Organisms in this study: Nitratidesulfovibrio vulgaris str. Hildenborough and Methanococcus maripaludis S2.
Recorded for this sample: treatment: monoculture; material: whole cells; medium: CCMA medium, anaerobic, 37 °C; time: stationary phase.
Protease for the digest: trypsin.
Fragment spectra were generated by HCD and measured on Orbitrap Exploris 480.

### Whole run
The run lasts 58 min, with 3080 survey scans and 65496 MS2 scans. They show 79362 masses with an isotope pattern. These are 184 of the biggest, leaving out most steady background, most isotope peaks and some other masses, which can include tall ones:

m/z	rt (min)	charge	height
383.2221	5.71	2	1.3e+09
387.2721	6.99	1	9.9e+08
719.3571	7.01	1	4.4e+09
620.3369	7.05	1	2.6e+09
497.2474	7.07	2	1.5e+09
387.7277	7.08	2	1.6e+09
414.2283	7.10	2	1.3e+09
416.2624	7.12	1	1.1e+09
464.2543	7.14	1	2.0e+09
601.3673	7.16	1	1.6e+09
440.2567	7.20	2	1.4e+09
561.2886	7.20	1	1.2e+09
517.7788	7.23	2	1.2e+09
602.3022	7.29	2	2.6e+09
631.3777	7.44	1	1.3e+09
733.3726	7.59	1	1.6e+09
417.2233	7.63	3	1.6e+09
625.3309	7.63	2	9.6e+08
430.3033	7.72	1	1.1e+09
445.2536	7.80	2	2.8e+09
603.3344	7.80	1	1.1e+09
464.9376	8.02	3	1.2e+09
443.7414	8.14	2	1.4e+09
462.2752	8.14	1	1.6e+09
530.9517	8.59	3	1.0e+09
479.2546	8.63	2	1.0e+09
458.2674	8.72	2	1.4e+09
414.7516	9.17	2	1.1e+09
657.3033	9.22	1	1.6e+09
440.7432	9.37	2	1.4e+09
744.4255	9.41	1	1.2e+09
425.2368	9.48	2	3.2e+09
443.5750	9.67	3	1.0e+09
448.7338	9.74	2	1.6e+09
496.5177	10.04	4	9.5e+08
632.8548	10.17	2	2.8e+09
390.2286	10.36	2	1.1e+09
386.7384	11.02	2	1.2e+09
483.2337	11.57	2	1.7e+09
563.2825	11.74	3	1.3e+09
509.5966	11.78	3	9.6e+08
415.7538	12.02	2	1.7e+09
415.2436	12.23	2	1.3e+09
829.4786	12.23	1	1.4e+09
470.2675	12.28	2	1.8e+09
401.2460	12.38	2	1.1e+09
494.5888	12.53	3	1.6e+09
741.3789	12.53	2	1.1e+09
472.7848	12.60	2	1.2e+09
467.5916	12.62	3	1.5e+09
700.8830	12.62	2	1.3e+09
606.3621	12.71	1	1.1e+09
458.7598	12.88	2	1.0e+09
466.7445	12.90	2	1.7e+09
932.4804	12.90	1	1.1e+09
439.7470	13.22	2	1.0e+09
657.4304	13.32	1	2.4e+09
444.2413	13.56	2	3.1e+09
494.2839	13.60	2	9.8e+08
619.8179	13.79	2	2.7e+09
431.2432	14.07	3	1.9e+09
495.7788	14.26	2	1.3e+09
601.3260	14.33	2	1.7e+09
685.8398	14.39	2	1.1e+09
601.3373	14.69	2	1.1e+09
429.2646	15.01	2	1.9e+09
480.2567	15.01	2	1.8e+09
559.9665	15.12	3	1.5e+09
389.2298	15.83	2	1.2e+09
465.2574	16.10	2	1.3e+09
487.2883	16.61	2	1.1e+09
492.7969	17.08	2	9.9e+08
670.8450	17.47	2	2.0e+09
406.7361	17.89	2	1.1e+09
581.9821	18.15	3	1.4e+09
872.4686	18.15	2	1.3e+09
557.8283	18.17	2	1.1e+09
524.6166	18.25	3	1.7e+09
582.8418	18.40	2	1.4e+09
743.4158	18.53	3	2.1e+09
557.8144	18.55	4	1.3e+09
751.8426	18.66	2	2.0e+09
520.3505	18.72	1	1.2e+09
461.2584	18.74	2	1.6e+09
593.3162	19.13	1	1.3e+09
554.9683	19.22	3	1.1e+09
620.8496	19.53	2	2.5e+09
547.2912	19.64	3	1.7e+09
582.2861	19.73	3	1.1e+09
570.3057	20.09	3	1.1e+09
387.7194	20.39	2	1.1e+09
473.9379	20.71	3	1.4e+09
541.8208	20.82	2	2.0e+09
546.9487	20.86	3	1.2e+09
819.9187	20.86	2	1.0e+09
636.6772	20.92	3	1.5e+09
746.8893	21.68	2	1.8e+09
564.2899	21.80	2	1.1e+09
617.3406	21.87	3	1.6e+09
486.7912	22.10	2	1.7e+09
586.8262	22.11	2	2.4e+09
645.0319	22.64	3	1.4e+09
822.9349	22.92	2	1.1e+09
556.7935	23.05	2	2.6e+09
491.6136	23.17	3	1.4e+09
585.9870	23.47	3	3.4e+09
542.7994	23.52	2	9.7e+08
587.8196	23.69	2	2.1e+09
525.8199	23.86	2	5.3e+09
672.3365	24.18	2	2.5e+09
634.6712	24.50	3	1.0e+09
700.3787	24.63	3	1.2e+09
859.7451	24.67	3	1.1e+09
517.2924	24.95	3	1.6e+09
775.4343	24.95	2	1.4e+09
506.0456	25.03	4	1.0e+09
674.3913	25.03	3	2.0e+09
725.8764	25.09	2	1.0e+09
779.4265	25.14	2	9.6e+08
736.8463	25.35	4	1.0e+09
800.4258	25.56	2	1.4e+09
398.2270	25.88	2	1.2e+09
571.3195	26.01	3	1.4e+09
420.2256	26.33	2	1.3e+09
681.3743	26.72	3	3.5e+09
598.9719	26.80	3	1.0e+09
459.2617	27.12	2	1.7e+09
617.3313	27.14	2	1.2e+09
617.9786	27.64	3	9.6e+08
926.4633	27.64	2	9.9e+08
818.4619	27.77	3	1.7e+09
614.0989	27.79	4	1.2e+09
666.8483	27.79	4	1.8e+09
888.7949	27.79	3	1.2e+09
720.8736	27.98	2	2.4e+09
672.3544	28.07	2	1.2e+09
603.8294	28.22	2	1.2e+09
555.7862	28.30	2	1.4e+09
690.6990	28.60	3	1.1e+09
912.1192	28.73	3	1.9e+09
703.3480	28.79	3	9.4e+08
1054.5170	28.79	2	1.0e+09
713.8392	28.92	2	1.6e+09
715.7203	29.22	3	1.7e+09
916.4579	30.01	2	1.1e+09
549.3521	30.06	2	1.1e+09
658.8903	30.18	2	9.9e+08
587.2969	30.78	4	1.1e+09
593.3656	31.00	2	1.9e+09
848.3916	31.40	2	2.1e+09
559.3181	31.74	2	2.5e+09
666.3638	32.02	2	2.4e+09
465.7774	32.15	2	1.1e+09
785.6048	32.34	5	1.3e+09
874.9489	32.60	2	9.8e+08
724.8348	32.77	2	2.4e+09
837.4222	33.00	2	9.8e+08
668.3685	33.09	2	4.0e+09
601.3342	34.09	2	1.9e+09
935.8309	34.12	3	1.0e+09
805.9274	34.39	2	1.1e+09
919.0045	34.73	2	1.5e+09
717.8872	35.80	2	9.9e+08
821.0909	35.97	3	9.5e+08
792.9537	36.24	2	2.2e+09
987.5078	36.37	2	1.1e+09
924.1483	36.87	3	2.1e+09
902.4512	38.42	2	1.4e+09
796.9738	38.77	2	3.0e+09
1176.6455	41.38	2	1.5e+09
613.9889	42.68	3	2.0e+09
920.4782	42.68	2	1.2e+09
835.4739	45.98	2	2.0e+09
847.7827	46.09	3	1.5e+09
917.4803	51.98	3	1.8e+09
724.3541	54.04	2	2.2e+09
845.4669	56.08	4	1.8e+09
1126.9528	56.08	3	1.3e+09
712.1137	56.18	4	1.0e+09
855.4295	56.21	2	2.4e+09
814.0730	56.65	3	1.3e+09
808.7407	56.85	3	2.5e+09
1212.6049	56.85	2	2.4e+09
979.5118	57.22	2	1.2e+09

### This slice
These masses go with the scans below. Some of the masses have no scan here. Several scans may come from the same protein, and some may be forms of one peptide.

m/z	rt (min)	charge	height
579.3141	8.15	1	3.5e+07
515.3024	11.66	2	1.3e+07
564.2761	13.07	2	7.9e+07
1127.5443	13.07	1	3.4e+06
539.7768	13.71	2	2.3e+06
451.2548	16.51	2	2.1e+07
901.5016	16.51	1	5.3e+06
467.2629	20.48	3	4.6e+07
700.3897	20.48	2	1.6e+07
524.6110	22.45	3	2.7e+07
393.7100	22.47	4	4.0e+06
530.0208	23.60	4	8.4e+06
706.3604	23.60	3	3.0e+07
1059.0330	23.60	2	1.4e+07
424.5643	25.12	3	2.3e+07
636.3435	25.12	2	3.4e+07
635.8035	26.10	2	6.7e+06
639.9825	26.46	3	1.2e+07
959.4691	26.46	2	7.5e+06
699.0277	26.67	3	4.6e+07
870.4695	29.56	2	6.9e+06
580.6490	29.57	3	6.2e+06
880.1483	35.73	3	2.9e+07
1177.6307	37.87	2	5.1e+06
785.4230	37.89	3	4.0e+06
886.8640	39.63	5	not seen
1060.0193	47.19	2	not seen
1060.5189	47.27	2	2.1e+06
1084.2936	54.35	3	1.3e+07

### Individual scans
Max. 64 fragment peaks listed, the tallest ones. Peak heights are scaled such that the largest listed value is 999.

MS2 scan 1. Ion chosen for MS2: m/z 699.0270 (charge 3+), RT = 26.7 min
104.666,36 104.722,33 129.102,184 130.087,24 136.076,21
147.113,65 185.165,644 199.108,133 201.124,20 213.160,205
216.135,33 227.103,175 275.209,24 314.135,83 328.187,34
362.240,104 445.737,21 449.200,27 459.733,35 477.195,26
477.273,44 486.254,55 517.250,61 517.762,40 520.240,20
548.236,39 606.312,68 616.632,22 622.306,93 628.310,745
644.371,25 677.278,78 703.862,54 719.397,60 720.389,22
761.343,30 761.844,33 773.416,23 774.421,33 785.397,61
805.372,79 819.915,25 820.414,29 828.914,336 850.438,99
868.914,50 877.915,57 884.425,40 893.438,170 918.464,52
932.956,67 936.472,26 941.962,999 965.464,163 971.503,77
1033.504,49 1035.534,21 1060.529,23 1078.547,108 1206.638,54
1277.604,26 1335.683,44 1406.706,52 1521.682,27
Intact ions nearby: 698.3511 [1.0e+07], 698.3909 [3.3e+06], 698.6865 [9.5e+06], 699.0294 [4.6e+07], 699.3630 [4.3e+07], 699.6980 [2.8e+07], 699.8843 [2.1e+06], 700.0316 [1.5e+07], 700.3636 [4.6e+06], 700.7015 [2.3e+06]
Likeliest peptide: VIPESYAEKIDMLEDSKK (confidence 99%)
What each peak is:
m/z 941.962: y16^2+
m/z 628.310: y16^3+
m/z 185.165: a2
m/z 828.914: y14^2+
m/z 213.160: b2
m/z 129.102: y1-18
m/z 227.103: int PE
m/z 893.438: y15^2+
m/z 965.464: y8
m/z 199.108: int PE-28
m/z 1078.547: y9
m/z 362.240: y3
m/z 850.438: y7
m/z 314.135: int PES
m/z 677.278: int PESYAE
m/z 606.312: y5
m/z 932.956: y16-18^2+
m/z 147.113: y1
m/z 785.397: y13^2+
m/z 719.397: y6
m/z 486.254: int EKID
m/z 1206.638: y10
m/z 703.862: y12^2+
m/z 1335.683: y11
m/z 477.273: y4
m/z 884.425: y15-18^2+
m/z 548.236: int PESYA
m/z 216.135: int SK
m/z 820.414: y14-18^2+ isotope
m/z 819.915: y14-18^2+
m/z 275.209: y2
m/z 130.087: y1-17
m/z 1060.529: y9-18
m/z 136.076: immonium Y

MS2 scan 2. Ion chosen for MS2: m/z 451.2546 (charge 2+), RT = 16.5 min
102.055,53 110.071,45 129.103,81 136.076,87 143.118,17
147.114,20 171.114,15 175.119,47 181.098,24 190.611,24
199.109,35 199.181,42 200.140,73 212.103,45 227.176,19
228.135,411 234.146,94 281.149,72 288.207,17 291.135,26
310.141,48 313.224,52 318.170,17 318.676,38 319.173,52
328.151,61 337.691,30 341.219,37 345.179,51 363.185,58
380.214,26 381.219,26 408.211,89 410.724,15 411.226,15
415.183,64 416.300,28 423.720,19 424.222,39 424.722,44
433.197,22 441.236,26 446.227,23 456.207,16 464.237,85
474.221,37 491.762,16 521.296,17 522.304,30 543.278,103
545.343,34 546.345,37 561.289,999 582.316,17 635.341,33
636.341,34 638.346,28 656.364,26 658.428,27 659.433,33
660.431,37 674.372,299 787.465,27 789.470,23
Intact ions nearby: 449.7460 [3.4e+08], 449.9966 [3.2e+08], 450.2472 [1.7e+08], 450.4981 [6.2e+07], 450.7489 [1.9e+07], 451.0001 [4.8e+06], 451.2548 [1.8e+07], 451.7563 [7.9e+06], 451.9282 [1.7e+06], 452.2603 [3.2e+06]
Likeliest peptide: GGILPTESK (confidence 99%)
What each peak is:
m/z 561.289: y5
m/z 228.135: b3
m/z 674.372: y6
m/z 543.278: y5-18
m/z 234.146: y2
m/z 464.237: y4
m/z 129.103: y1-18
m/z 200.140: a3
m/z 281.149: y5^2+
m/z 415.183: int PTES
m/z 328.151: int PTE
m/z 363.185: y3
m/z 102.055: immonium E
m/z 313.224: a4
m/z 345.179: y3-18
m/z 310.141: int PTE-18
m/z 199.181: int IL-28
m/z 341.219: b4
m/z 199.109: int PT
m/z 337.691: y6^2+
m/z 787.465: y7
m/z 441.236: int LPTE
m/z 656.364: y6-18
m/z 181.098: int PT-18
m/z 446.227: y4-18
m/z 147.114: y1
m/z 227.176: int IL
m/z 143.118: int GI-28
m/z 171.114: int GI
Likely also present: RNHLNPNYELEKLR, 4+, precursor 449.75. Ions: y1 175.119, y2 288.207, b3 408.211, y3 416.300, b4 521.296, y4 545.343, b5 635.341, y5 658.428

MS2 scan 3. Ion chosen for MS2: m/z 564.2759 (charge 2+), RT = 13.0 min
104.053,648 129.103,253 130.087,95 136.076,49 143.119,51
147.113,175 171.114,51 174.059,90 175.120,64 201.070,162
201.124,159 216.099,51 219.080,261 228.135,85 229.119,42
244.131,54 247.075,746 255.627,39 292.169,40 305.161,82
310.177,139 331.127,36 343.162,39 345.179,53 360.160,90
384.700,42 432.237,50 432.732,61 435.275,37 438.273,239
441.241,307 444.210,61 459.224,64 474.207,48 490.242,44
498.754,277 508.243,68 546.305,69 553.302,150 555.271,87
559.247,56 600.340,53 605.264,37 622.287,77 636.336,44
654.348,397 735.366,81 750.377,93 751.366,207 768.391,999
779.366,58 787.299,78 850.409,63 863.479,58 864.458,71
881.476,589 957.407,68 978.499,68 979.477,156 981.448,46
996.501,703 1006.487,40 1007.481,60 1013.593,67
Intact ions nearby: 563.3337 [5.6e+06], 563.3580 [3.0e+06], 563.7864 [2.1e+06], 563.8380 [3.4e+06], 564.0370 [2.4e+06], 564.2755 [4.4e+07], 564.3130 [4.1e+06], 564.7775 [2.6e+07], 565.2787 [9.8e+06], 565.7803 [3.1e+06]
Likeliest peptide: MDINTDKYK (confidence 99%)
What each peak is:
m/z 768.391: y6
m/z 247.075: b2
m/z 996.501: y8
m/z 104.053: immonium M
m/z 881.476: y7
m/z 654.348: y5
m/z 441.241: y7^2+
m/z 498.754: y8^2+
m/z 219.080: a2
m/z 129.103: y1-18
m/z 438.273: y3
m/z 751.366: y6-17
m/z 147.113: y1
m/z 201.124: int DI-28
m/z 979.477: y8-17
m/z 553.302: y4
m/z 310.177: y2
m/z 130.087: y1-17
m/z 750.377: y6-18
m/z 360.160: b3
m/z 555.271: p-18^2+
m/z 228.135: int IN
m/z 508.243: int TDKY
m/z 978.499: y8-18
m/z 459.224: int NTDK
m/z 444.210: int DINT
m/z 432.732: y7-17^2+
m/z 244.131: int DK
m/z 345.179: int TDK
m/z 216.099: int NT
m/z 432.237: y7-18^2+
m/z 136.076: immonium Y
m/z 474.207: b4
m/z 490.242: y8-17^2+
m/z 636.336: y5-18
m/z 384.700: y6^2+
m/z 229.119: int DI
m/z 292.169: y2-18
m/z 343.162: int DIN
m/z 331.127: int NTD

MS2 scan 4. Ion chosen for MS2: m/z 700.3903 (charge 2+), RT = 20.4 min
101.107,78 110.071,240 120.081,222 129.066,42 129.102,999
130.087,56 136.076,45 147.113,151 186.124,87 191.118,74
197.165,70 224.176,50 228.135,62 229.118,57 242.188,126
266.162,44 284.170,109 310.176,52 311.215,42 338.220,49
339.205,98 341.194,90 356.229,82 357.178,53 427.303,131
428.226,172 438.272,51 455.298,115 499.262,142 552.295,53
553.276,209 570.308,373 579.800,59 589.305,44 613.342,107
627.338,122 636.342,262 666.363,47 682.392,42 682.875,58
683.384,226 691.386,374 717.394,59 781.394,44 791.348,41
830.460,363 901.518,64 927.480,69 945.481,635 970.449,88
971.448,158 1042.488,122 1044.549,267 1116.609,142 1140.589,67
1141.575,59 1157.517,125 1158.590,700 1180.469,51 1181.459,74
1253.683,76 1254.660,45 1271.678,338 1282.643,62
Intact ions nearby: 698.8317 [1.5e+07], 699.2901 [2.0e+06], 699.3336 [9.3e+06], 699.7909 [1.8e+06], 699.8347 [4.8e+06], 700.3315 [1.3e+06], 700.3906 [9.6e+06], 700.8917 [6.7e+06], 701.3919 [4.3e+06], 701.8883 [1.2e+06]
Likeliest peptide: KLNVDFIAASGHK (confidence 99%)
What each peak is:
m/z 129.102: y1-18
m/z 1158.590: y11
m/z 945.481: y9
m/z 691.386: p-18^2+
m/z 570.308: y6
m/z 830.460: y8
m/z 1271.678: y12
m/z 1044.549: y10
m/z 636.342: y12^2+
m/z 110.071: immonium H
m/z 683.384: y7
m/z 120.081: immonium F
m/z 553.276: y6-17
m/z 428.226: y4
m/z 147.113: y1
m/z 1116.609: b11
m/z 499.262: y5
m/z 427.303: a4
m/z 242.188: b2
m/z 627.338: b12^2+
m/z 455.298: b4
m/z 284.170: y2
m/z 339.205: b3-17
m/z 341.194: y3
m/z 356.229: b3
m/z 101.107: a1
m/z 927.480: y9-18
m/z 1140.589: y11-18
m/z 901.518: b8
m/z 228.135: int LN
m/z 1141.575: y11-17
m/z 717.394: b6
m/z 579.800: y11^2+
m/z 130.087: y1-17
m/z 552.295: y6-18
m/z 438.272: b4-17
m/z 224.176: b2-18
m/z 338.220: b3-18
m/z 666.363: y7-17
m/z 1254.660: y12-17
m/z 266.162: y2-18

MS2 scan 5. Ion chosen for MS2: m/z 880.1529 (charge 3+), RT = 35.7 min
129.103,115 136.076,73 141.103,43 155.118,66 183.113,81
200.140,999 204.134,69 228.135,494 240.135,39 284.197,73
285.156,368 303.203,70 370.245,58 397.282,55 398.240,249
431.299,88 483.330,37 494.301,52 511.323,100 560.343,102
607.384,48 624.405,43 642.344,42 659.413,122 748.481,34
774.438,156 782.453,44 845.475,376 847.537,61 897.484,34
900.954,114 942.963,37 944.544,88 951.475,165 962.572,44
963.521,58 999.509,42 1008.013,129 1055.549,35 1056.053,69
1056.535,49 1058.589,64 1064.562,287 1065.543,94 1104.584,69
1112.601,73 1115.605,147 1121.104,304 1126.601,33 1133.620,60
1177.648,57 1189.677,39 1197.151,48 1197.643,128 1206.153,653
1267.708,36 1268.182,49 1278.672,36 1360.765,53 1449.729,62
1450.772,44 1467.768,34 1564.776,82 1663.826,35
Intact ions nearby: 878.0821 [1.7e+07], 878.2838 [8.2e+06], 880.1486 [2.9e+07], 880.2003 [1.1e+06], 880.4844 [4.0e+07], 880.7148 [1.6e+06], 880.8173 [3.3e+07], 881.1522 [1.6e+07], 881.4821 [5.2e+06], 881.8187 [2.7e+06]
Likeliest peptide: NIGLILLTHVDGNYGNVADVEKVGK (confidence 99%)
What each peak is:
m/z 200.140: a2
m/z 1206.153: y23^2+
m/z 228.135: b2
m/z 845.475: y8
m/z 285.156: b3
m/z 1121.104: y21^2+
m/z 1064.562: y20^2+
m/z 398.240: b4
m/z 951.475: y18^2+
m/z 774.438: y7
m/z 1115.605: y11
m/z 1008.013: y19^2+
m/z 1197.643: y23-17^2+
m/z 659.413: y6
m/z 129.103: y1-18
m/z 900.954: y17^2+
m/z 560.343: y5
m/z 511.323: b5
m/z 944.544: y9
m/z 431.299: y4
m/z 1564.776: y15
m/z 284.197: int IGL
m/z 1112.601: y21-17^2+
m/z 136.076: immonium Y
m/z 303.203: y3
m/z 1104.584: b21^2+
m/z 1056.053: y20-17^2+
m/z 204.134: y2
m/z 1058.589: y10
m/z 1449.729: y14
m/z 370.245: a4
m/z 1177.648: y22^2+
m/z 397.282: int IGLI
m/z 1360.765: b13
m/z 494.301: b5-17
m/z 607.384: b6-17
m/z 1197.151: y23-18^2+
m/z 624.405: b6
m/z 999.509: y19-17^2+
m/z 483.330: a5
m/z 942.963: y18-17^2+
m/z 1278.672: y12
m/z 1663.826: y16
m/z 1055.549: y20-18^2+
m/z 897.484: b17^2+

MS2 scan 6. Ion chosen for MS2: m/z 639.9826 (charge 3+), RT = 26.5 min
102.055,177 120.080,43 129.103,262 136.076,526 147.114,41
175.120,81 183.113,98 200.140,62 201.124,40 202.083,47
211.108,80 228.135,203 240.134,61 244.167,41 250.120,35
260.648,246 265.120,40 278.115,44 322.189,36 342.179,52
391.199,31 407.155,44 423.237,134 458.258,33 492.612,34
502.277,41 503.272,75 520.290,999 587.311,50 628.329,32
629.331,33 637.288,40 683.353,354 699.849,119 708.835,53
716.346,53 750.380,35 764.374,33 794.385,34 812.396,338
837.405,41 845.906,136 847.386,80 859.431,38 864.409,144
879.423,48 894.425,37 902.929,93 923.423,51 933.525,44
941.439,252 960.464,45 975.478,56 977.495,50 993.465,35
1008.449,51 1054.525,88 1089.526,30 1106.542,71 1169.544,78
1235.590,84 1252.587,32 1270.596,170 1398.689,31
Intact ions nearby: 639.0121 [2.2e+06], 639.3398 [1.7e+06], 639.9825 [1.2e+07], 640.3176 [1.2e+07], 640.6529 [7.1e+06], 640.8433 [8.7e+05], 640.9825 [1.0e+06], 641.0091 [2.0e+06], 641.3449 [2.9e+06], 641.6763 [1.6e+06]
Likeliest peptide: LNYEKTDIEEYPTFR (confidence 99%)
What each peak is:
m/z 520.290: y4
m/z 136.076: immonium Y
m/z 683.353: y5
m/z 812.396: y6
m/z 941.439: y7
m/z 260.648: y4^2+
m/z 228.135: b2
m/z 102.055: immonium E
m/z 1270.596: y10
m/z 864.409: b7
m/z 845.906: y13^2+
m/z 423.237: y3
m/z 699.849: y11^2+
m/z 902.929: y14^2+
m/z 1054.525: y8
m/z 1235.590: b10
m/z 175.120: y1
m/z 211.108: b2-17
m/z 847.386: b7-17
m/z 1169.544: y9
m/z 1106.542: b9
m/z 200.140: a2
m/z 342.179: y5^2+
m/z 923.423: y7-18
m/z 977.495: b8
m/z 960.464: b8-17
m/z 407.155: int NYE
m/z 278.115: int NY
m/z 120.080: immonium F
m/z 502.277: y4-18
m/z 322.189: y2
m/z 250.120: int NY-28
m/z 794.385: y6-18
m/z 764.374: y12^2+
m/z 1252.587: y10-18
m/z 1398.689: y11
m/z 391.199: b3

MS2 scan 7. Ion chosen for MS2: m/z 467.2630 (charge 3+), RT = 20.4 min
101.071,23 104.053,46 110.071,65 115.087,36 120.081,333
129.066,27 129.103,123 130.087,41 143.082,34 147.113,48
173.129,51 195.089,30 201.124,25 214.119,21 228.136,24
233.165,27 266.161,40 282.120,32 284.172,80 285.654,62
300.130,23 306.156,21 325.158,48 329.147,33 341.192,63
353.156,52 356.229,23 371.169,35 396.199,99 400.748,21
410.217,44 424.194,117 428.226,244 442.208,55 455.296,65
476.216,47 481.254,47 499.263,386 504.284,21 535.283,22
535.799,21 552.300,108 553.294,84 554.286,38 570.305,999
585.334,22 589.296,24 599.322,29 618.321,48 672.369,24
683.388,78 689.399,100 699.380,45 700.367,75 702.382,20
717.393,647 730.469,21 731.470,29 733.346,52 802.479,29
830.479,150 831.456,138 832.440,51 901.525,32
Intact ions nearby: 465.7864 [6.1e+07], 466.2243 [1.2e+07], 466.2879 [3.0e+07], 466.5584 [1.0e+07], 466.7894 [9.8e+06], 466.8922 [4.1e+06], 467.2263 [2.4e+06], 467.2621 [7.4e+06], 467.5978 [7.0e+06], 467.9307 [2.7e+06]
The same neutral mass as scan 4, in a different charge state and at about the same time. Recurring here: scan 4's b8, y1, y2, y3, y4, y5, y6 and y7.
Likeliest peptide: KLNVDFIAASGHK (confidence 99%)
What each peak is:
m/z 570.305: y6
m/z 717.393: b6
m/z 499.263: y5
m/z 120.081: immonium F
m/z 428.226: y4
m/z 830.479: b7
m/z 129.103: y1-18
m/z 689.399: a6
m/z 553.294: b5-17
m/z 284.172: y2
m/z 683.388: y7
m/z 700.367: b6-17
m/z 110.071: immonium H
m/z 455.296: b4
m/z 341.192: y3
m/z 285.654: y6^2+
m/z 353.156: int ASGH
m/z 147.113: y1
m/z 481.254: y5-18
m/z 476.216: int NVDF
m/z 699.380: b6-18
m/z 410.217: y4-18
m/z 130.087: y1-17
m/z 266.161: y2-18
m/z 115.087: int AA-28
m/z 143.082: int AA
m/z 329.147: int NVD
m/z 901.525: b8
m/z 282.120: int SGH
m/z 195.089: int GH
m/z 802.479: a7
m/z 228.136: int LN
m/z 356.229: b3
m/z 214.119: int NV

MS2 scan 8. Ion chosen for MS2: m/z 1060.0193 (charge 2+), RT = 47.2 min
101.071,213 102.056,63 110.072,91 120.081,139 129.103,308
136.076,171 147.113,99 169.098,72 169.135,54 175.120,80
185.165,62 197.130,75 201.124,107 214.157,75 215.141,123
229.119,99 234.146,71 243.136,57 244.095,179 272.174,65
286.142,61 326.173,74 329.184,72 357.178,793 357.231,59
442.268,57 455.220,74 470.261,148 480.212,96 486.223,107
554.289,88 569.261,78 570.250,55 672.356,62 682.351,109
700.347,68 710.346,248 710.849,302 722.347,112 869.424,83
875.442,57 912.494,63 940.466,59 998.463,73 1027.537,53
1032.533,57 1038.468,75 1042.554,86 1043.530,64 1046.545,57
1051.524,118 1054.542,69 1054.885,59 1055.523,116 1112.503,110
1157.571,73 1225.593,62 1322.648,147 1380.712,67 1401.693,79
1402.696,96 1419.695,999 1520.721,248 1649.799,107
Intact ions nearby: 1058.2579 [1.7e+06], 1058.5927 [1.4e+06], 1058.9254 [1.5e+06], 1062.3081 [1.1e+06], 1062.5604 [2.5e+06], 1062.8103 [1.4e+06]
Likeliest peptide: LDQIETPPINEFLEDMSK (confidence 99%)
What each peak is:
m/z 1419.695: y12
m/z 357.178: b3
m/z 129.103: y1-18
m/z 710.849: y12^2+ isotope
m/z 710.346: y12^2+
m/z 1520.721: y13
m/z 101.071: immonium Q
m/z 244.095: int DQ
m/z 470.261: b4
m/z 1322.648: y11
m/z 120.081: immonium F
m/z 215.141: int IE-28
m/z 1051.524: p-17^2+
m/z 722.347: y6
m/z 1112.503: y9
m/z 682.351: b6-18
m/z 201.124: a2
m/z 486.223: int DQIE
m/z 1649.799: y14
m/z 229.119: b2
m/z 147.113: y1
m/z 480.212: y4
m/z 1402.696: y12-18 isotope
m/z 869.424: y7
m/z 1401.693: y12-18
m/z 998.463: y8
m/z 329.184: a3
m/z 234.146: y2
m/z 700.347: b6
m/z 102.056: immonium E
m/z 1225.593: y10
m/z 672.356: a6
m/z 243.136: int IE
m/z 442.268: a4

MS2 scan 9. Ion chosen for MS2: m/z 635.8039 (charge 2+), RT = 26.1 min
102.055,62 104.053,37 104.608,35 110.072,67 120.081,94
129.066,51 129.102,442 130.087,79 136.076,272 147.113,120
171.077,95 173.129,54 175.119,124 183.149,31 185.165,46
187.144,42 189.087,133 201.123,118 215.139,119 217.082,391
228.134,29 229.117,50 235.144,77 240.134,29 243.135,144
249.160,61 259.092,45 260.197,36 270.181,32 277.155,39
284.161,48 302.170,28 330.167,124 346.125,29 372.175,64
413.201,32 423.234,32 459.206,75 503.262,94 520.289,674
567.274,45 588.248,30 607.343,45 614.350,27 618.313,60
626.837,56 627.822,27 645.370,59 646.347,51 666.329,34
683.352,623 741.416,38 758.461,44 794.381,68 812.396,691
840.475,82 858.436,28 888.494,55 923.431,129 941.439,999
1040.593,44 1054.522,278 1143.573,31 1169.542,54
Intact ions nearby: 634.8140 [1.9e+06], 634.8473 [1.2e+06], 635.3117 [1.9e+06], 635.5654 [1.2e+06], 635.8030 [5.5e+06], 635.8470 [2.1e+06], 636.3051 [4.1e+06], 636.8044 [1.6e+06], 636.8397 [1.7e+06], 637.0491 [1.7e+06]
Against scan 6, the neutral mass is about 647.33 Da lighter. Shared peaks include that scan's y1, y3, y4, y5, y6, y7, y8 and y9. Moved by the same mass: that scan's b7 to 217.082 (b2 here), b8 to 330.167 (b3 here), b9 to 459.206 (b4 here), b10 to 588.248 (b5 here).
Likeliest peptide: TDIEEYPTFR (confidence 99%)
What each peak is:
m/z 941.439: y7
m/z 812.396: y6
m/z 520.289: y4
m/z 683.352: y5
m/z 217.082: b2
m/z 1054.522: y8
m/z 136.076: immonium Y
m/z 243.135: int IE
m/z 189.087: a2
m/z 923.431: y7-18
m/z 330.167: b3
m/z 175.119: y1
m/z 215.139: int IE-28
m/z 201.123: int DI-28
m/z 503.262: y4-17
m/z 120.081: immonium F
m/z 459.206: b4
m/z 794.381: y6-18
m/z 372.175: int IEE
m/z 102.055: immonium E
m/z 1169.542: y9
m/z 229.117: int DI
m/z 259.092: int EE
m/z 666.329: y5-17
m/z 423.234: y3
m/z 588.248: b5
m/z 302.170: a3

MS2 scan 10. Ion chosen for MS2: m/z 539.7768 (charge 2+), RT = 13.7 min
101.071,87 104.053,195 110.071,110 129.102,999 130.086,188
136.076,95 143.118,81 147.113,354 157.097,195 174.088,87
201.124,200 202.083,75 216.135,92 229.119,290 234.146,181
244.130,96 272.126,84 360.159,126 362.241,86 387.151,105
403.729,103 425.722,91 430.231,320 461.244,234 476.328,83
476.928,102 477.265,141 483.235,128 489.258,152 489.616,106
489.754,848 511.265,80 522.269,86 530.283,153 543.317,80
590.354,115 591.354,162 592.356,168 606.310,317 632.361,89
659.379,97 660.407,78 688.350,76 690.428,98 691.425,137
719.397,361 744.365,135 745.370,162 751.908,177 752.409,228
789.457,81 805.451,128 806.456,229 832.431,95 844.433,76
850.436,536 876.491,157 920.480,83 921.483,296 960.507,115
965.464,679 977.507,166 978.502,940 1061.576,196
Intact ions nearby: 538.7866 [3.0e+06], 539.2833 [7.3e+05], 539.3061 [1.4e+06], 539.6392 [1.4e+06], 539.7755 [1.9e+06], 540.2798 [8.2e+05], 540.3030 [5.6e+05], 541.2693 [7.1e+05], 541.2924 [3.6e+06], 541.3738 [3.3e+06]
Compared with scan 1, the neutral mass is about 1016.52 Da lighter. Recurring here: that scan's y1, y3, y4, y5, y6, y7 and y8.
Likeliest peptide: IDMLEDSKK (confidence 98%)
What each peak is:
m/z 129.102: y1-18
m/z 965.464: y8
m/z 850.436: y7
m/z 719.397: y6
m/z 147.113: y1
m/z 606.310: y5
m/z 229.119: b2
m/z 201.124: a2
m/z 104.053: immonium M
m/z 130.086: y1-17
m/z 477.265: y4
m/z 483.235: y8^2+
m/z 360.159: b3
m/z 832.431: y7-18
m/z 425.722: y7^2+
m/z 362.241: y3

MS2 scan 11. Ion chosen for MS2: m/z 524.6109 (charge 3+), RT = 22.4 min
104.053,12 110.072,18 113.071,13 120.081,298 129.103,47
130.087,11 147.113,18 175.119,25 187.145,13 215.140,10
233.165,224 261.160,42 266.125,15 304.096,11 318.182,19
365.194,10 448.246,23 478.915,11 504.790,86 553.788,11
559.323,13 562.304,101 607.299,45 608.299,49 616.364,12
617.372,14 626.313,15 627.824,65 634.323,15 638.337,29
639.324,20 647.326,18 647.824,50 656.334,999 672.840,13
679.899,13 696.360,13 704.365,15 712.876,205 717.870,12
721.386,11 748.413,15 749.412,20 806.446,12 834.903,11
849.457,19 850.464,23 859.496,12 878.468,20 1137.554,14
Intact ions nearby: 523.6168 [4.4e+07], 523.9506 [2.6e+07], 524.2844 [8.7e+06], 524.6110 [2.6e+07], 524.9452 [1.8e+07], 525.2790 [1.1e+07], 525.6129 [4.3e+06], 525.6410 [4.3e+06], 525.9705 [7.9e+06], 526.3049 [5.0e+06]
Likeliest peptide: FLGMDITRPTHGAR (confidence 99%)
What each peak is:
m/z 656.334: y12^2+
m/z 120.081: immonium F
m/z 233.165: a2
m/z 712.876: y13^2+
m/z 562.304: y10^2+
m/z 504.790: y9^2+
m/z 627.824: y11^2+
m/z 647.824: y12-17^2+
m/z 261.160: b2
m/z 638.337: y6
m/z 175.119: y1
m/z 448.246: y8^2+
m/z 878.468: y8-17
m/z 318.182: b3
m/z 110.072: immonium H
m/z 647.326: y12-18^2+
m/z 266.125: int HGA
m/z 704.365: y13-17^2+
m/z 187.145: int IT-28
m/z 104.053: immonium M
m/z 553.788: y10-17^2+
m/z 304.096: int GMD
m/z 215.140: int IT

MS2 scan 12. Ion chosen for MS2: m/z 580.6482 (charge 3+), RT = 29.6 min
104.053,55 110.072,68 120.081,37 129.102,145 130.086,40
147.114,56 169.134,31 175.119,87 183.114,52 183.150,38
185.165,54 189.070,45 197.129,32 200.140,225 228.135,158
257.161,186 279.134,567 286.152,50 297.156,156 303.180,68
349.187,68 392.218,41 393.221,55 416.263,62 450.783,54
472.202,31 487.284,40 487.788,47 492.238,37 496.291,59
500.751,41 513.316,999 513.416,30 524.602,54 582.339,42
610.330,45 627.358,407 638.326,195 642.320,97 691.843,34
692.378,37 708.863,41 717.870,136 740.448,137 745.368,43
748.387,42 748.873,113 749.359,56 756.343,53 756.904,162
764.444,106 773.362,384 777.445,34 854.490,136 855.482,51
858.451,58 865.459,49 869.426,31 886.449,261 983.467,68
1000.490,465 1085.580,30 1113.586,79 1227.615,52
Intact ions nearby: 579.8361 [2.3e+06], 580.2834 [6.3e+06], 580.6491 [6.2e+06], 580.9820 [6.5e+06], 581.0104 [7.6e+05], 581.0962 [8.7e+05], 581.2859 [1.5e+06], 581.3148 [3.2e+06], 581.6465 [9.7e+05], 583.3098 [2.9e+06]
Likeliest peptide: NLEREMINLNPIQR (confidence 99%)
What each peak is:
m/z 513.316: y4
m/z 1000.490: b8
m/z 627.358: y5
m/z 773.362: b6
m/z 886.449: b7
m/z 200.140: a2
m/z 257.161: y4^2+
m/z 756.904: y12^2+
m/z 228.135: b2
m/z 740.448: y6
m/z 854.490: y7
m/z 642.320: b5
m/z 175.119: y1
m/z 1113.586: b9
m/z 303.180: y2
m/z 983.467: b8-17
m/z 416.263: y3
m/z 496.291: y4-17
m/z 858.451: a7
m/z 104.053: immonium M
m/z 756.343: b6-17
m/z 1227.615: b10
m/z 286.152: y2-17
m/z 610.330: y5-17
m/z 745.368: a6
m/z 748.387: y12-17^2+
m/z 500.751: b8^2+
m/z 492.238: b8-17^2+
m/z 692.378: y11^2+
m/z 869.426: b7-17
m/z 1085.580: a9

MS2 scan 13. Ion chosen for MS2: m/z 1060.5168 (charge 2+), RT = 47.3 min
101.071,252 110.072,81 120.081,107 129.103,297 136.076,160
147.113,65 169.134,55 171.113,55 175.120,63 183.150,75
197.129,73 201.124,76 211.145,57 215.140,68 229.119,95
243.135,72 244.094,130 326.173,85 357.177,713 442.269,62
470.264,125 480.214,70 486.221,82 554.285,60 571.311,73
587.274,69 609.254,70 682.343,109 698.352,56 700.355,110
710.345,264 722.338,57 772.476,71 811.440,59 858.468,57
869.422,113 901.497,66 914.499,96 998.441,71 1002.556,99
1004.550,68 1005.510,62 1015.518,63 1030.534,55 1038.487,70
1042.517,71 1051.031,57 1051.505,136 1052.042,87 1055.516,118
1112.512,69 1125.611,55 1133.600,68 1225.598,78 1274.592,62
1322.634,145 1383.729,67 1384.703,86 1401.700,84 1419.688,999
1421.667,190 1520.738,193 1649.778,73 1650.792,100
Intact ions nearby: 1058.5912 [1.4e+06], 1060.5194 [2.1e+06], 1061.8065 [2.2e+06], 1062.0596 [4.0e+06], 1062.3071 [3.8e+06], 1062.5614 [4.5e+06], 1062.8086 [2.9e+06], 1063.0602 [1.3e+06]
Likeliest peptide: LDQIETPPINEFLEDMSK via the M+1 peak (confidence 99%)
What each peak is:
m/z 1419.688: y12
m/z 357.177: b3
m/z 129.103: y1-18
m/z 710.345: y12^2+
m/z 101.071: immonium Q
m/z 1520.738: y13
m/z 1322.634: y11
m/z 1051.505: p-17^2+
m/z 244.094: int DQ
m/z 470.264: b4
m/z 869.422: y7
m/z 700.355: b6
m/z 682.343: b6-18
m/z 120.081: immonium F
m/z 1650.792: y14 isotope
m/z 229.119: b2
m/z 486.221: int DQIE
m/z 1225.598: y10
m/z 201.124: a2
m/z 183.150: int PI-28
m/z 1649.778: y14
m/z 243.135: int IE
m/z 998.441: y8
m/z 480.214: y4
m/z 609.254: y5
m/z 1112.512: y9
m/z 215.140: int IE-28
m/z 147.113: y1
m/z 442.269: a4
m/z 722.338: y6
m/z 1051.031: p-18^2+
m/z 211.145: int PI
m/z 698.352: int PPINEF

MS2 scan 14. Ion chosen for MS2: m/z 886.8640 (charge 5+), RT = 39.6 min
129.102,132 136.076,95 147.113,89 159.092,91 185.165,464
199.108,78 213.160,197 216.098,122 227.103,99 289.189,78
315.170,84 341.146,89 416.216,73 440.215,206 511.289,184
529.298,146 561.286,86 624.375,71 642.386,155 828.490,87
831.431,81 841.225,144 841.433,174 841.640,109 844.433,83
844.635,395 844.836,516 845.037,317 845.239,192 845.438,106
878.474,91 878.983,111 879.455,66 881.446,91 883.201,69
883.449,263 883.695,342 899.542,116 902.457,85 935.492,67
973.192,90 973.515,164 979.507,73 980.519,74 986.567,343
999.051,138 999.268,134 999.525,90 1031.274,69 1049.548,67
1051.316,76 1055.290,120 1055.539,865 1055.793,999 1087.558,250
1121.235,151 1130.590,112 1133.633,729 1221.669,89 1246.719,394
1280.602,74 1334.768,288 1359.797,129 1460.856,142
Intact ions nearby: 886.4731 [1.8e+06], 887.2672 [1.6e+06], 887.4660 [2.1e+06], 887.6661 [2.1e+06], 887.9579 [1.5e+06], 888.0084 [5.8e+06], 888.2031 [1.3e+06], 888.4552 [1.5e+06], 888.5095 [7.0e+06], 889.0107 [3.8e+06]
Likeliest peptide: VIPESYAEKIDMLEDSKKNIGLILLTHVDGNYGNVADVEK (confidence 60%)
What each peak is:
m/z 1055.539: y20-17^2+
m/z 844.836: y38^5+ 2nd isotope
m/z 185.165: a2
m/z 844.635: y38^5+ isotope
m/z 845.037: y38^5+ 3rd isotope
m/z 883.449: p-17^5+
m/z 1087.558: b19-17^2+
m/z 213.160: b2
m/z 129.102: y1-18
m/z 1130.590: b10
m/z 136.076: immonium Y
m/z 999.525: b9-18
m/z 147.113: y1
m/z 561.286: y5
m/z 844.433: y38^5+
m/z 831.431: y8
m/z 416.216: y8^2+

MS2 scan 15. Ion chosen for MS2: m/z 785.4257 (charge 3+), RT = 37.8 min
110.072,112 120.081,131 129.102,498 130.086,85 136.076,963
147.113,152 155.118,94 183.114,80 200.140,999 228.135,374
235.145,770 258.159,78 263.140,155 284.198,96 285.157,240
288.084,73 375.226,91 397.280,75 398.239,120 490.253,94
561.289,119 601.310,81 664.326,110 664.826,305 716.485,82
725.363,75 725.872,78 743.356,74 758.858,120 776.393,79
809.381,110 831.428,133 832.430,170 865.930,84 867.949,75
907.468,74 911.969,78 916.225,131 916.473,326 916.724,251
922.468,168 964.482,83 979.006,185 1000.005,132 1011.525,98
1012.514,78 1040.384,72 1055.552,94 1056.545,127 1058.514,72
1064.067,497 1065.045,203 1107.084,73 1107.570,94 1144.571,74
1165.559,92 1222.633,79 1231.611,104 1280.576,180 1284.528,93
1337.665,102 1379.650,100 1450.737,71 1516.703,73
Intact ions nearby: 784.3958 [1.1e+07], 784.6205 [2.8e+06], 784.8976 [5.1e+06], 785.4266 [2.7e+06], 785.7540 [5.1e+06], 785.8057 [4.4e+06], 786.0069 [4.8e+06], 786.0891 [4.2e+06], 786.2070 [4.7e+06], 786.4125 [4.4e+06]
Relative to scan 5, this peptide measures about 284.18 Da lighter. The peaks in common include that scan's b2, b3 and b4. Shifted by that mass: scan 5's y4 to 147.113 (y1 here), y6 to 375.226 (y3 here), y7 to 490.253 (y4 here), y8 to 561.289 (y5 here), y11 to 831.428 (y8 here).
Likeliest peptide: NIGLILLTHVDGNYGNVADVEK (confidence 90%)
What each peak is:
m/z 200.140: a2
m/z 136.076: immonium Y
m/z 129.102: y1-18
m/z 1064.067: y20^2+
m/z 228.135: b2
m/z 285.157: b3
m/z 979.006: y18^2+
m/z 1280.576: y12
m/z 922.468: y17^2+
m/z 147.113: y1
m/z 831.428: y8
m/z 758.858: y14^2+
m/z 398.239: b4
m/z 561.289: y5
m/z 110.072: immonium H
m/z 809.381: y15^2+
m/z 1379.650: y13
m/z 284.198: int IGL
m/z 1055.552: y20-17^2+
m/z 490.253: y4
m/z 1165.559: y11
m/z 375.226: y3
m/z 130.086: y1-17
m/z 865.930: y16^2+
m/z 397.280: int IGLI
m/z 1516.703: y14

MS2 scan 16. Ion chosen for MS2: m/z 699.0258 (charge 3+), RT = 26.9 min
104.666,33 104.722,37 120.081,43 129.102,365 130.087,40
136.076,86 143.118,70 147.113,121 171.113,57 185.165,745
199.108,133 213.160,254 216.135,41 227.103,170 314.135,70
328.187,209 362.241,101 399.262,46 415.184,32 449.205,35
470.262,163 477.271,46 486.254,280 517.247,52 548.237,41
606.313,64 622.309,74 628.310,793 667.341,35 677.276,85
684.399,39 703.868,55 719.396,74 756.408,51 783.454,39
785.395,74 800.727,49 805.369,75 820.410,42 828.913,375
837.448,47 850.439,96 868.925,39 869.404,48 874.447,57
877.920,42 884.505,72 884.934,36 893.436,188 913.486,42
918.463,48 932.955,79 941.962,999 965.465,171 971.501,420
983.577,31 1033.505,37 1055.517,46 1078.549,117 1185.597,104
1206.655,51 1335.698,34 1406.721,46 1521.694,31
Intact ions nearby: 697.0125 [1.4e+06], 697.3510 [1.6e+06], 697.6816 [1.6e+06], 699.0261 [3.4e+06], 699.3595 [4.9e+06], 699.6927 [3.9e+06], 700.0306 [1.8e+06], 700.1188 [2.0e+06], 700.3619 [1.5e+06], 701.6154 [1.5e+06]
Same precursor as scan 1 and at about the same time. Recurring here: scan 1's y10, y11, y12^2+, y13^2+, y14^2+, y15^2+, y16^2+ and y16^3+.
Likeliest peptide: VIPESYAEKIDMLEDSKK (confidence 99%)
What each peak is:
m/z 941.962: y16^2+
m/z 628.310: y16^3+
m/z 185.165: a2
m/z 828.913: y14^2+
m/z 129.102: y1-18
m/z 486.254: int EKID
m/z 213.160: b2
m/z 893.436: y15^2+
m/z 965.465: y8
m/z 227.103: int PE
m/z 199.108: int PE-28
m/z 147.113: y1
m/z 1078.549: y9
m/z 362.241: y3
m/z 850.439: y7
m/z 136.076: immonium Y
m/z 677.276: int PESYAE
m/z 932.955: y16-18^2+
m/z 719.396: y6
m/z 785.395: y13^2+
m/z 314.135: int PES
m/z 606.313: y5
m/z 703.868: y12^2+
m/z 1206.655: y10
m/z 1406.721: y12
m/z 477.271: y4
m/z 820.410: y14-17^2+
m/z 216.135: int SK
m/z 548.237: int PESYA
m/z 130.087: y1-17
m/z 1335.698: y11

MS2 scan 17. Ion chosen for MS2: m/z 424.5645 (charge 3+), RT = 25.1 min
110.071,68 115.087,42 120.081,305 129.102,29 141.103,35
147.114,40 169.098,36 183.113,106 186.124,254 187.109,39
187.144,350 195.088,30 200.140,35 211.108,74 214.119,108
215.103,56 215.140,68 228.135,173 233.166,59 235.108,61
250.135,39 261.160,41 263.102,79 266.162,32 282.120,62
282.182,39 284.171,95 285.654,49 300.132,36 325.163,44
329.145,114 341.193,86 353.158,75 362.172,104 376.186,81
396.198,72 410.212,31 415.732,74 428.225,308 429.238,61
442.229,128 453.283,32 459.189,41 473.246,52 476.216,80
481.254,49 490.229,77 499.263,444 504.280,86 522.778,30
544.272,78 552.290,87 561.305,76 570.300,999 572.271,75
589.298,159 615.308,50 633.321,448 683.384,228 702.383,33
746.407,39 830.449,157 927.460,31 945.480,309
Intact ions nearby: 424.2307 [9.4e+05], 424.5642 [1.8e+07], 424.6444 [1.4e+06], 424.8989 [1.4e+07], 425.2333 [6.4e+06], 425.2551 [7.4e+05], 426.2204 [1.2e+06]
Relative to scan 4, the neutral mass is about 128.09 Da lighter. Shared peaks include that scan's y2, y3, y4, y5, y6, y7, y8 and y9. Moved by the same mass: scan 4's b3 to 228.135 (b2 here), b6 to 589.298 (b5 here).
Likeliest peptide: LNVDFIAASGHK (confidence 99%)
What each peak is:
m/z 570.300: y6
m/z 499.263: y5
m/z 945.480: y9
m/z 428.225: y4
m/z 120.081: immonium F
m/z 186.124: int NV-28
m/z 683.384: y7
m/z 228.135: b2
m/z 589.298: b5
m/z 830.449: y8
m/z 442.229: b4
m/z 329.145: int NVD
m/z 214.119: int NV
m/z 362.172: int VDF
m/z 284.171: y2
m/z 552.290: y6-18
m/z 341.193: y3
m/z 376.186: int DFI
m/z 476.216: int NVDF
m/z 263.102: int DF
m/z 561.305: a5
m/z 572.271: b5-17
m/z 353.158: int ASGH
m/z 415.732: y8^2+
m/z 211.108: b2-17
m/z 110.071: immonium H
m/z 282.120: int SGH
m/z 235.108: int DF-28
m/z 233.166: int FI-28
m/z 215.103: int VD
m/z 473.246: y9^2+
m/z 285.654: y6^2+
m/z 481.254: y5-18
m/z 261.160: int FI
m/z 147.114: y1
m/z 250.135: y5^2+
m/z 187.109: int VD-28
m/z 200.140: a2
m/z 702.383: b6
m/z 266.162: y2-18
m/z 410.212: y4-18
m/z 522.778: y10^2+
m/z 195.088: int GH
m/z 129.102: y1-18

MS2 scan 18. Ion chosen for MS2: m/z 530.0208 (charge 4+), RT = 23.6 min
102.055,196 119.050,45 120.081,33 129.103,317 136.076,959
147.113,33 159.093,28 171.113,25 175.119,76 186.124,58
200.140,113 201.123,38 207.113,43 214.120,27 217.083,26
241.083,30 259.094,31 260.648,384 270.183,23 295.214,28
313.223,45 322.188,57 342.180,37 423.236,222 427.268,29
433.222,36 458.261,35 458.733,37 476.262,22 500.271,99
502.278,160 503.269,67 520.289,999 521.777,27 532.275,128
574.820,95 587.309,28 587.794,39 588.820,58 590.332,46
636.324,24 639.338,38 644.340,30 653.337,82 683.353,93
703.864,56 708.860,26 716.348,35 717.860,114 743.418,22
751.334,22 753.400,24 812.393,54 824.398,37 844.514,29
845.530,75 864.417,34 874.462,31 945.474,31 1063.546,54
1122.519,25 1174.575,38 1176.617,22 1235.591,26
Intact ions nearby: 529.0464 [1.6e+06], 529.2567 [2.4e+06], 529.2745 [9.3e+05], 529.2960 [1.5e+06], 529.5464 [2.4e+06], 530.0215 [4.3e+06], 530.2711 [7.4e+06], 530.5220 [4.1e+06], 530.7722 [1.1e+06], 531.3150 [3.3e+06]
Relative to scan 6, this peptide measures about 199.13 Da heavier. Shared peaks include scan 6's y1, y2, y3, y4, y4^2+, y5, y5^2+ and y6. Shifted by that mass: that scan's b2 to 427.268 (b4 here), b3 to 590.332 (b5 here), b7 to 1063.546 (b9 here).
Likeliest peptide: AKLNYEKTDIEEYPTFR (confidence 99%)
What each peak is:
m/z 520.289: y4
m/z 136.076: immonium Y
m/z 260.648: y4^2+
m/z 423.236: y3
m/z 102.055: immonium E
m/z 502.278: y4-18
m/z 532.275: b9^2+
m/z 717.860: b12^2+
m/z 200.140: b2
m/z 683.353: y5
m/z 653.337: b11^2+
m/z 175.119: y1
m/z 588.820: b10^2+
m/z 322.188: y2
m/z 1063.546: b9
m/z 812.393: y6
m/z 590.332: b5
m/z 313.223: b3
m/z 342.180: y5^2+
m/z 458.261: int KTDI
m/z 120.081: immonium F
m/z 259.094: int EE
m/z 241.083: int EE-18
m/z 644.340: b11-18^2+
m/z 427.268: b4
m/z 295.214: b3-18
m/z 708.860: b12-18^2+
m/z 217.083: int TD

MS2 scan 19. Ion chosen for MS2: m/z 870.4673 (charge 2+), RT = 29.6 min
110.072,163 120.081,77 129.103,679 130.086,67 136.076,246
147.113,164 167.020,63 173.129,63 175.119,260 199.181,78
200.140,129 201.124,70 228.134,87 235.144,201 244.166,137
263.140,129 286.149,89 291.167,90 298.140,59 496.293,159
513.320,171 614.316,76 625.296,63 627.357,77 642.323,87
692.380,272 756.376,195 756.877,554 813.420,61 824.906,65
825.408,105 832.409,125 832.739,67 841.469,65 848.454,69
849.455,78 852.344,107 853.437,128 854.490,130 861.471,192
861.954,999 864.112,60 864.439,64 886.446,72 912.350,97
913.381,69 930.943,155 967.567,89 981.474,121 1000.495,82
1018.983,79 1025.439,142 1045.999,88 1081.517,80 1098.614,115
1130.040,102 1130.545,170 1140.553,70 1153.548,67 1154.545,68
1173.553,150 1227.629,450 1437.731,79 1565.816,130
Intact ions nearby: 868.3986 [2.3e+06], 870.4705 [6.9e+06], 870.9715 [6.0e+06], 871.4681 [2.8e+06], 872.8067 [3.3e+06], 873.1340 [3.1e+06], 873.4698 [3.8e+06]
Same neutral mass as scan 12, at another charge and at about the same time. The peaks in common include that scan's b7, b8, b10, y1, y4, y5, y7 and y11^2+.
Likeliest peptide: NLEREMINLNPIQR (confidence 99%)
What each peak is:
m/z 861.954: p-17^2+
m/z 1227.629: b10
m/z 692.380: y11^2+
m/z 175.119: y1
m/z 861.471: p-18^2+
m/z 513.320: y4
m/z 496.293: y4-17
m/z 854.490: y7
m/z 1565.816: b13
m/z 200.140: a2
m/z 1098.614: y9
m/z 286.149: y2-17
m/z 967.567: y8
m/z 642.323: b5
m/z 228.134: b2
m/z 1000.495: b8
m/z 1437.731: b12
m/z 627.357: y5
m/z 614.316: b10^2+
m/z 886.446: b7
m/z 625.296: b5-17

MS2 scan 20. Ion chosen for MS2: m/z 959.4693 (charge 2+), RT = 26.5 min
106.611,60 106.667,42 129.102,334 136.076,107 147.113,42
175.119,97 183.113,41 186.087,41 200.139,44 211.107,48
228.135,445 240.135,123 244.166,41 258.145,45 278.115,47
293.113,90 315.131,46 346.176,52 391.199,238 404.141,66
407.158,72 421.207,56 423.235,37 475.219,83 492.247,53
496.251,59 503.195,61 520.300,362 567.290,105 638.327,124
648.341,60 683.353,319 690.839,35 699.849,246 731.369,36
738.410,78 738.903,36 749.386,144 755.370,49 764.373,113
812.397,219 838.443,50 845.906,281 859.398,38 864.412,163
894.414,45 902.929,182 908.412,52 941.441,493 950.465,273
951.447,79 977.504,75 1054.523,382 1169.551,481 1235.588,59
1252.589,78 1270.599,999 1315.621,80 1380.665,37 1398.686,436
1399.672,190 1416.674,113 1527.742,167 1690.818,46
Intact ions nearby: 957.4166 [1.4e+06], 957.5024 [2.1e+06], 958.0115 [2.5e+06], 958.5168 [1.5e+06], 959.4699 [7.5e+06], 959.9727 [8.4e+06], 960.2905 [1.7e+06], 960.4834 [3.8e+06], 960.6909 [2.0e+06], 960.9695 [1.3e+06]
The same neutral mass as scan 6, at another charge and at about the same time. The peaks in common include that scan's y8, y9, y10, y11, y11^2+, y12^2+, y13^2+ and y14^2+.
Likeliest peptide: LNYEKTDIEEYPTFR (confidence 99%)
What each peak is:
m/z 1270.599: y10
m/z 941.441: y7
m/z 1169.551: y9
m/z 228.135: b2
m/z 1398.686: y11
m/z 1054.523: y8
m/z 683.353: y5
m/z 845.906: y13^2+
m/z 950.465: p-18^2+
m/z 699.849: y11^2+
m/z 391.199: b3
m/z 812.397: y6
m/z 902.929: y14^2+
m/z 1527.742: y12
m/z 864.412: b7
m/z 749.386: b6
m/z 240.135: int EK-18
m/z 764.373: y12^2+
m/z 136.076: immonium Y
m/z 175.119: y1
m/z 293.113: int YE
m/z 1252.589: y10-18
m/z 977.504: b8
m/z 407.158: int NYE
m/z 648.341: b5
m/z 1235.588: b10
m/z 421.207: int YEK
m/z 346.176: int PTF
m/z 755.370: y12-18^2+
m/z 211.107: b2-17
m/z 278.115: int NY
m/z 1690.818: y13
m/z 258.145: int EK
m/z 894.414: y14-17^2+
m/z 200.139: a2
m/z 423.235: y3
m/z 731.369: b6-18
m/z 690.839: y11-18^2+

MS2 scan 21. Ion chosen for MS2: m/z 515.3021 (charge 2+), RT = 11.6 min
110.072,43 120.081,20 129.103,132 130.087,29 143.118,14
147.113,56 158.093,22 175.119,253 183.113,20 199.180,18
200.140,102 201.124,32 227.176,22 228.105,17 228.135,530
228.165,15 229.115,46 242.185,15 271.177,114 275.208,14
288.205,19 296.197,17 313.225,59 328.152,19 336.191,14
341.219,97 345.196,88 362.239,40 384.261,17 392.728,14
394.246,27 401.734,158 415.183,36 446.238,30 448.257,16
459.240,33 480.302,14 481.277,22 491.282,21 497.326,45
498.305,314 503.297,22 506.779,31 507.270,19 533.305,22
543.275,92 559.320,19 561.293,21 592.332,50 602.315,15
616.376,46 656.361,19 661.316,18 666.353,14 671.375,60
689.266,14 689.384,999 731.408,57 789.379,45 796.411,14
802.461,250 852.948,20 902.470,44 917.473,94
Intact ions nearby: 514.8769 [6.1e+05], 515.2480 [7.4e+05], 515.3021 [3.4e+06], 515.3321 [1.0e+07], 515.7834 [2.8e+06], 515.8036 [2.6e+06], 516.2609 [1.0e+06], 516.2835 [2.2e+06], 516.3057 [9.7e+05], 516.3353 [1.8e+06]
Against scan 2, this peptide measures about 128.10 Da heavier. Shared peaks include scan 2's b3, b4 and y1. Shifted by that mass, divided by the ion's charge: that scan's y2 to 362.239 (y3 here), y3 to 491.282 (y4 here), y4 to 592.332 (y5 here), y5 to 689.384 (y6 here), y5^2+ to 345.196 (y6^2+ here).
Likeliest peptide: GGILPTESKK (confidence 99%)
What each peak is:
m/z 689.384: y6
m/z 228.135: b3
m/z 802.461: y7
m/z 401.734: y7^2+
m/z 129.103: y1-18
m/z 200.140: a3
m/z 341.219: b4
m/z 543.275: int PTESK
m/z 345.196: y6^2+
m/z 671.375: y6-18
m/z 313.225: a4
m/z 147.113: y1
m/z 592.332: y5
m/z 362.239: y3
m/z 415.183: int PTES
m/z 130.087: y1-17
m/z 227.176: int IL
m/z 491.282: y4
m/z 328.152: int PTE
m/z 199.180: int IL-28
m/z 275.208: y2
m/z 392.728: y7-18^2+
m/z 336.191: y6-18^2+

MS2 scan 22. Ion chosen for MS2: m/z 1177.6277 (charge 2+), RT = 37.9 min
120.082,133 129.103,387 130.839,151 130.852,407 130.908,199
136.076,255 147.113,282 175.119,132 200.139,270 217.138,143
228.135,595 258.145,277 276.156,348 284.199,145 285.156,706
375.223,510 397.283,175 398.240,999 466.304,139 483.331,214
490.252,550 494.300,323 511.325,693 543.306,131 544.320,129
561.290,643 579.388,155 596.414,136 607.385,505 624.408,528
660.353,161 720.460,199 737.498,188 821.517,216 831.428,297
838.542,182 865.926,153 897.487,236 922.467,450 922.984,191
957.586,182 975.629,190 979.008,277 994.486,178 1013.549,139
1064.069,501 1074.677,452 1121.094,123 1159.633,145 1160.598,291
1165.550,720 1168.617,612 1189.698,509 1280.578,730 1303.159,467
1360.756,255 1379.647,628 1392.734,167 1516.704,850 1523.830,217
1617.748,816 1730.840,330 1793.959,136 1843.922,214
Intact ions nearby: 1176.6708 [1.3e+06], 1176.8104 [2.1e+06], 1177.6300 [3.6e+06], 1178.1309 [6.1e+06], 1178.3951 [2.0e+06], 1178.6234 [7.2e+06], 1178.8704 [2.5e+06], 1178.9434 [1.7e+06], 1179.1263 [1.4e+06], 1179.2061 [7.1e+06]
Same neutral mass as scan 15, at another charge and at about the same time. Shared peaks include scan 15's y11, y12, y13, y14, y16^2+, y17^2+, y18^2+ and y20^2+.
Likeliest peptide: NIGLILLTHVDGNYGNVADVEK (confidence 99%)
What each peak is:
m/z 398.240: b4
m/z 1516.704: y14
m/z 1617.748: y15
m/z 1280.578: y12
m/z 1165.550: y11
m/z 285.156: b3
m/z 511.325: b5
m/z 561.290: y5
m/z 1379.647: y13
m/z 1168.617: p-18^2+
m/z 228.135: b2
m/z 490.252: y4
m/z 624.408: b6
m/z 375.223: y3
m/z 1189.698: b11
m/z 607.385: b6-17
m/z 1064.069: y20^2+
m/z 1074.677: b10
m/z 922.467: y17^2+
m/z 129.103: y1-18
m/z 276.156: y2
m/z 1730.840: y16
m/z 494.300: b5-17
m/z 831.428: y8
m/z 147.113: y1
m/z 979.008: y18^2+
m/z 258.145: y2-18
m/z 200.139: a2
m/z 136.076: immonium Y
m/z 1360.756: b13
m/z 897.487: b17^2+
m/z 1523.830: b14
m/z 821.517: b8-17
m/z 1843.922: y17
m/z 483.331: a5
m/z 720.460: b7-17
m/z 737.498: b7
m/z 838.542: b8
m/z 957.586: b9-18
m/z 994.486: y9
m/z 397.283: int IGLI
m/z 660.353: y6
m/z 865.926: y16^2+
m/z 284.199: int IGL
m/z 1793.959: b17
m/z 596.414: a6

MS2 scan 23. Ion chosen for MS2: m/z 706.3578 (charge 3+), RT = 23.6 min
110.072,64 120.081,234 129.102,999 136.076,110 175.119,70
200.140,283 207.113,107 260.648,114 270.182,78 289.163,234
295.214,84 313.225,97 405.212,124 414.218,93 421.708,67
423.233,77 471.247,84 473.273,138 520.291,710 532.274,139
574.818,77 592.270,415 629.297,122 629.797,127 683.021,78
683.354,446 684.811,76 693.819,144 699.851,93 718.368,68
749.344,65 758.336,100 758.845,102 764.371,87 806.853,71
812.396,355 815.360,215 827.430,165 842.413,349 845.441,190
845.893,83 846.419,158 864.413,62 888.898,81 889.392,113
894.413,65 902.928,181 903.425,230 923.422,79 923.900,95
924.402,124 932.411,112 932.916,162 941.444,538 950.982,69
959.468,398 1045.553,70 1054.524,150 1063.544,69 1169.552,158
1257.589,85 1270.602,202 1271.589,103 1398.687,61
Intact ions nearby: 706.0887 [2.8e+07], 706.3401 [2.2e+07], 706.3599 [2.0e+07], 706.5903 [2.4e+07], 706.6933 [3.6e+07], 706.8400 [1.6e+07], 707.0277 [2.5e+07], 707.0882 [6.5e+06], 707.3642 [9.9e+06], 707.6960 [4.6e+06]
The same neutral mass as scan 18, in a different charge state and at about the same time. Recurring here: that scan's b9, b9^2+, y1, y3, y4, y4^2+, y5 and y6.
Likeliest peptide: AKLNYEKTDIEEYPTFR (confidence 99%)
What each peak is:
m/z 520.291: y4
m/z 941.444: y7
m/z 683.354: y5
m/z 959.468: y15^2+
m/z 812.396: y6
m/z 200.140: b2
m/z 120.081: immonium F
m/z 903.425: y14^2+ isotope
m/z 1270.602: y10
m/z 902.928: y14^2+
m/z 1169.552: y9
m/z 1054.524: y8
m/z 532.274: b9^2+
m/z 260.648: y4^2+
m/z 136.076: immonium Y
m/z 313.225: b3
m/z 699.851: y11^2+
m/z 764.371: y12^2+
m/z 295.214: b3-18
m/z 923.422: y7-18
m/z 423.233: y3
m/z 175.119: y1
m/z 1063.544: b9
m/z 894.413: y14-17^2+
m/z 1398.687: y11
Likely also present: SGKLSPSTSISFNEESNDVHISTDGGR, 4+, precursor 706.09. Ions: y3 289.163, b5 473.273, y6 592.270, y8 842.413, b9 845.441, b11 1045.553, y12 1257.589

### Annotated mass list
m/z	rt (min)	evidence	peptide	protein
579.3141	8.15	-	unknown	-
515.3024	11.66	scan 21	GGILPTESKK	MMP1240
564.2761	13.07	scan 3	MDINTDKYK	MMP1240 (or a close relative)
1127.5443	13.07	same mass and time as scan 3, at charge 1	MDINTDKYK	MMP1240 (or a close relative)
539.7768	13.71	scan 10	IDMLEDSKK	MMP1240
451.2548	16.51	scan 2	GGILPTESK	MMP1240
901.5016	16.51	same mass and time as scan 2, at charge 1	GGILPTESK	MMP1240
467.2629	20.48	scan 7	KLNVDFIAASGHK	MMP1240 (or a close relative)
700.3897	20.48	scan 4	KLNVDFIAASGHK	MMP1240 (or a close relative)
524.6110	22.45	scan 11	FLGMDITRPTHGAR	MMP1240 (or a close relative)
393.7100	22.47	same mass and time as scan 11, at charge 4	FLGMDITRPTHGAR	MMP1240 (or a close relative)
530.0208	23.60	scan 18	AKLNYEKTDIEEYPTFR	MMP1240
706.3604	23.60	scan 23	AKLNYEKTDIEEYPTFR	MMP1240
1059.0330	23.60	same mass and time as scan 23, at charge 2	AKLNYEKTDIEEYPTFR	MMP1240
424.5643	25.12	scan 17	LNVDFIAASGHK	MMP1240 (or a close relative)
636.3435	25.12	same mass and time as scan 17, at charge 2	LNVDFIAASGHK	MMP1240 (or a close relative)
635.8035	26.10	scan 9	TDIEEYPTFR	MMP1240
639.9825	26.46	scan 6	LNYEKTDIEEYPTFR	MMP1240
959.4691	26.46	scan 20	LNYEKTDIEEYPTFR	MMP1240
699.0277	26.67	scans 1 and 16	VIPESYAEKIDMLEDSKK	MMP1240
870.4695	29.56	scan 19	NLEREMINLNPIQR	MMP1240 (or a close relative)
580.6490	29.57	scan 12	NLEREMINLNPIQR	MMP1240 (or a close relative)
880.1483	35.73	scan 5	NIGLILLTHVDGNYGNVADVEKVGK	MMP1240 (or a close relative)
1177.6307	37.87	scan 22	NIGLILLTHVDGNYGNVADVEK	MMP1240 (or a close relative)
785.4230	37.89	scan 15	NIGLILLTHVDGNYGNVADVEK	MMP1240 (or a close relative)
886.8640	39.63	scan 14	VIPESYAEKIDMLEDSKKNIGLILLTHVDGNYGNVADVEK (uncertain)	MMP1240, if the peptide is right
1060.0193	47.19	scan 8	LDQIETPPINEFLEDMSK	MMP1240 (or a close relative)
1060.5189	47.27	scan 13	LDQIETPPINEFLEDMSK via the M+1 peak	MMP1240 (or a close relative)
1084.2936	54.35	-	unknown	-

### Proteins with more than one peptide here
- Scans 1, 2, 3, 4, 5, 6, 7, 8, 9, 10, 11, 12, 13, 15, 16, 17, 18, 19, 20, 21, 22 and 23: 15 peptides of O-phospho-L-seryl-tRNA:Cys-tRNA synthase (MMP1240, Q6LXV6). These scans cover residues 1-9, 14-37, 56-87, 121-180 and 206-218 of its 380 residues. 8 of the peptides could also come from a close relative. Scan 14 may belong here too.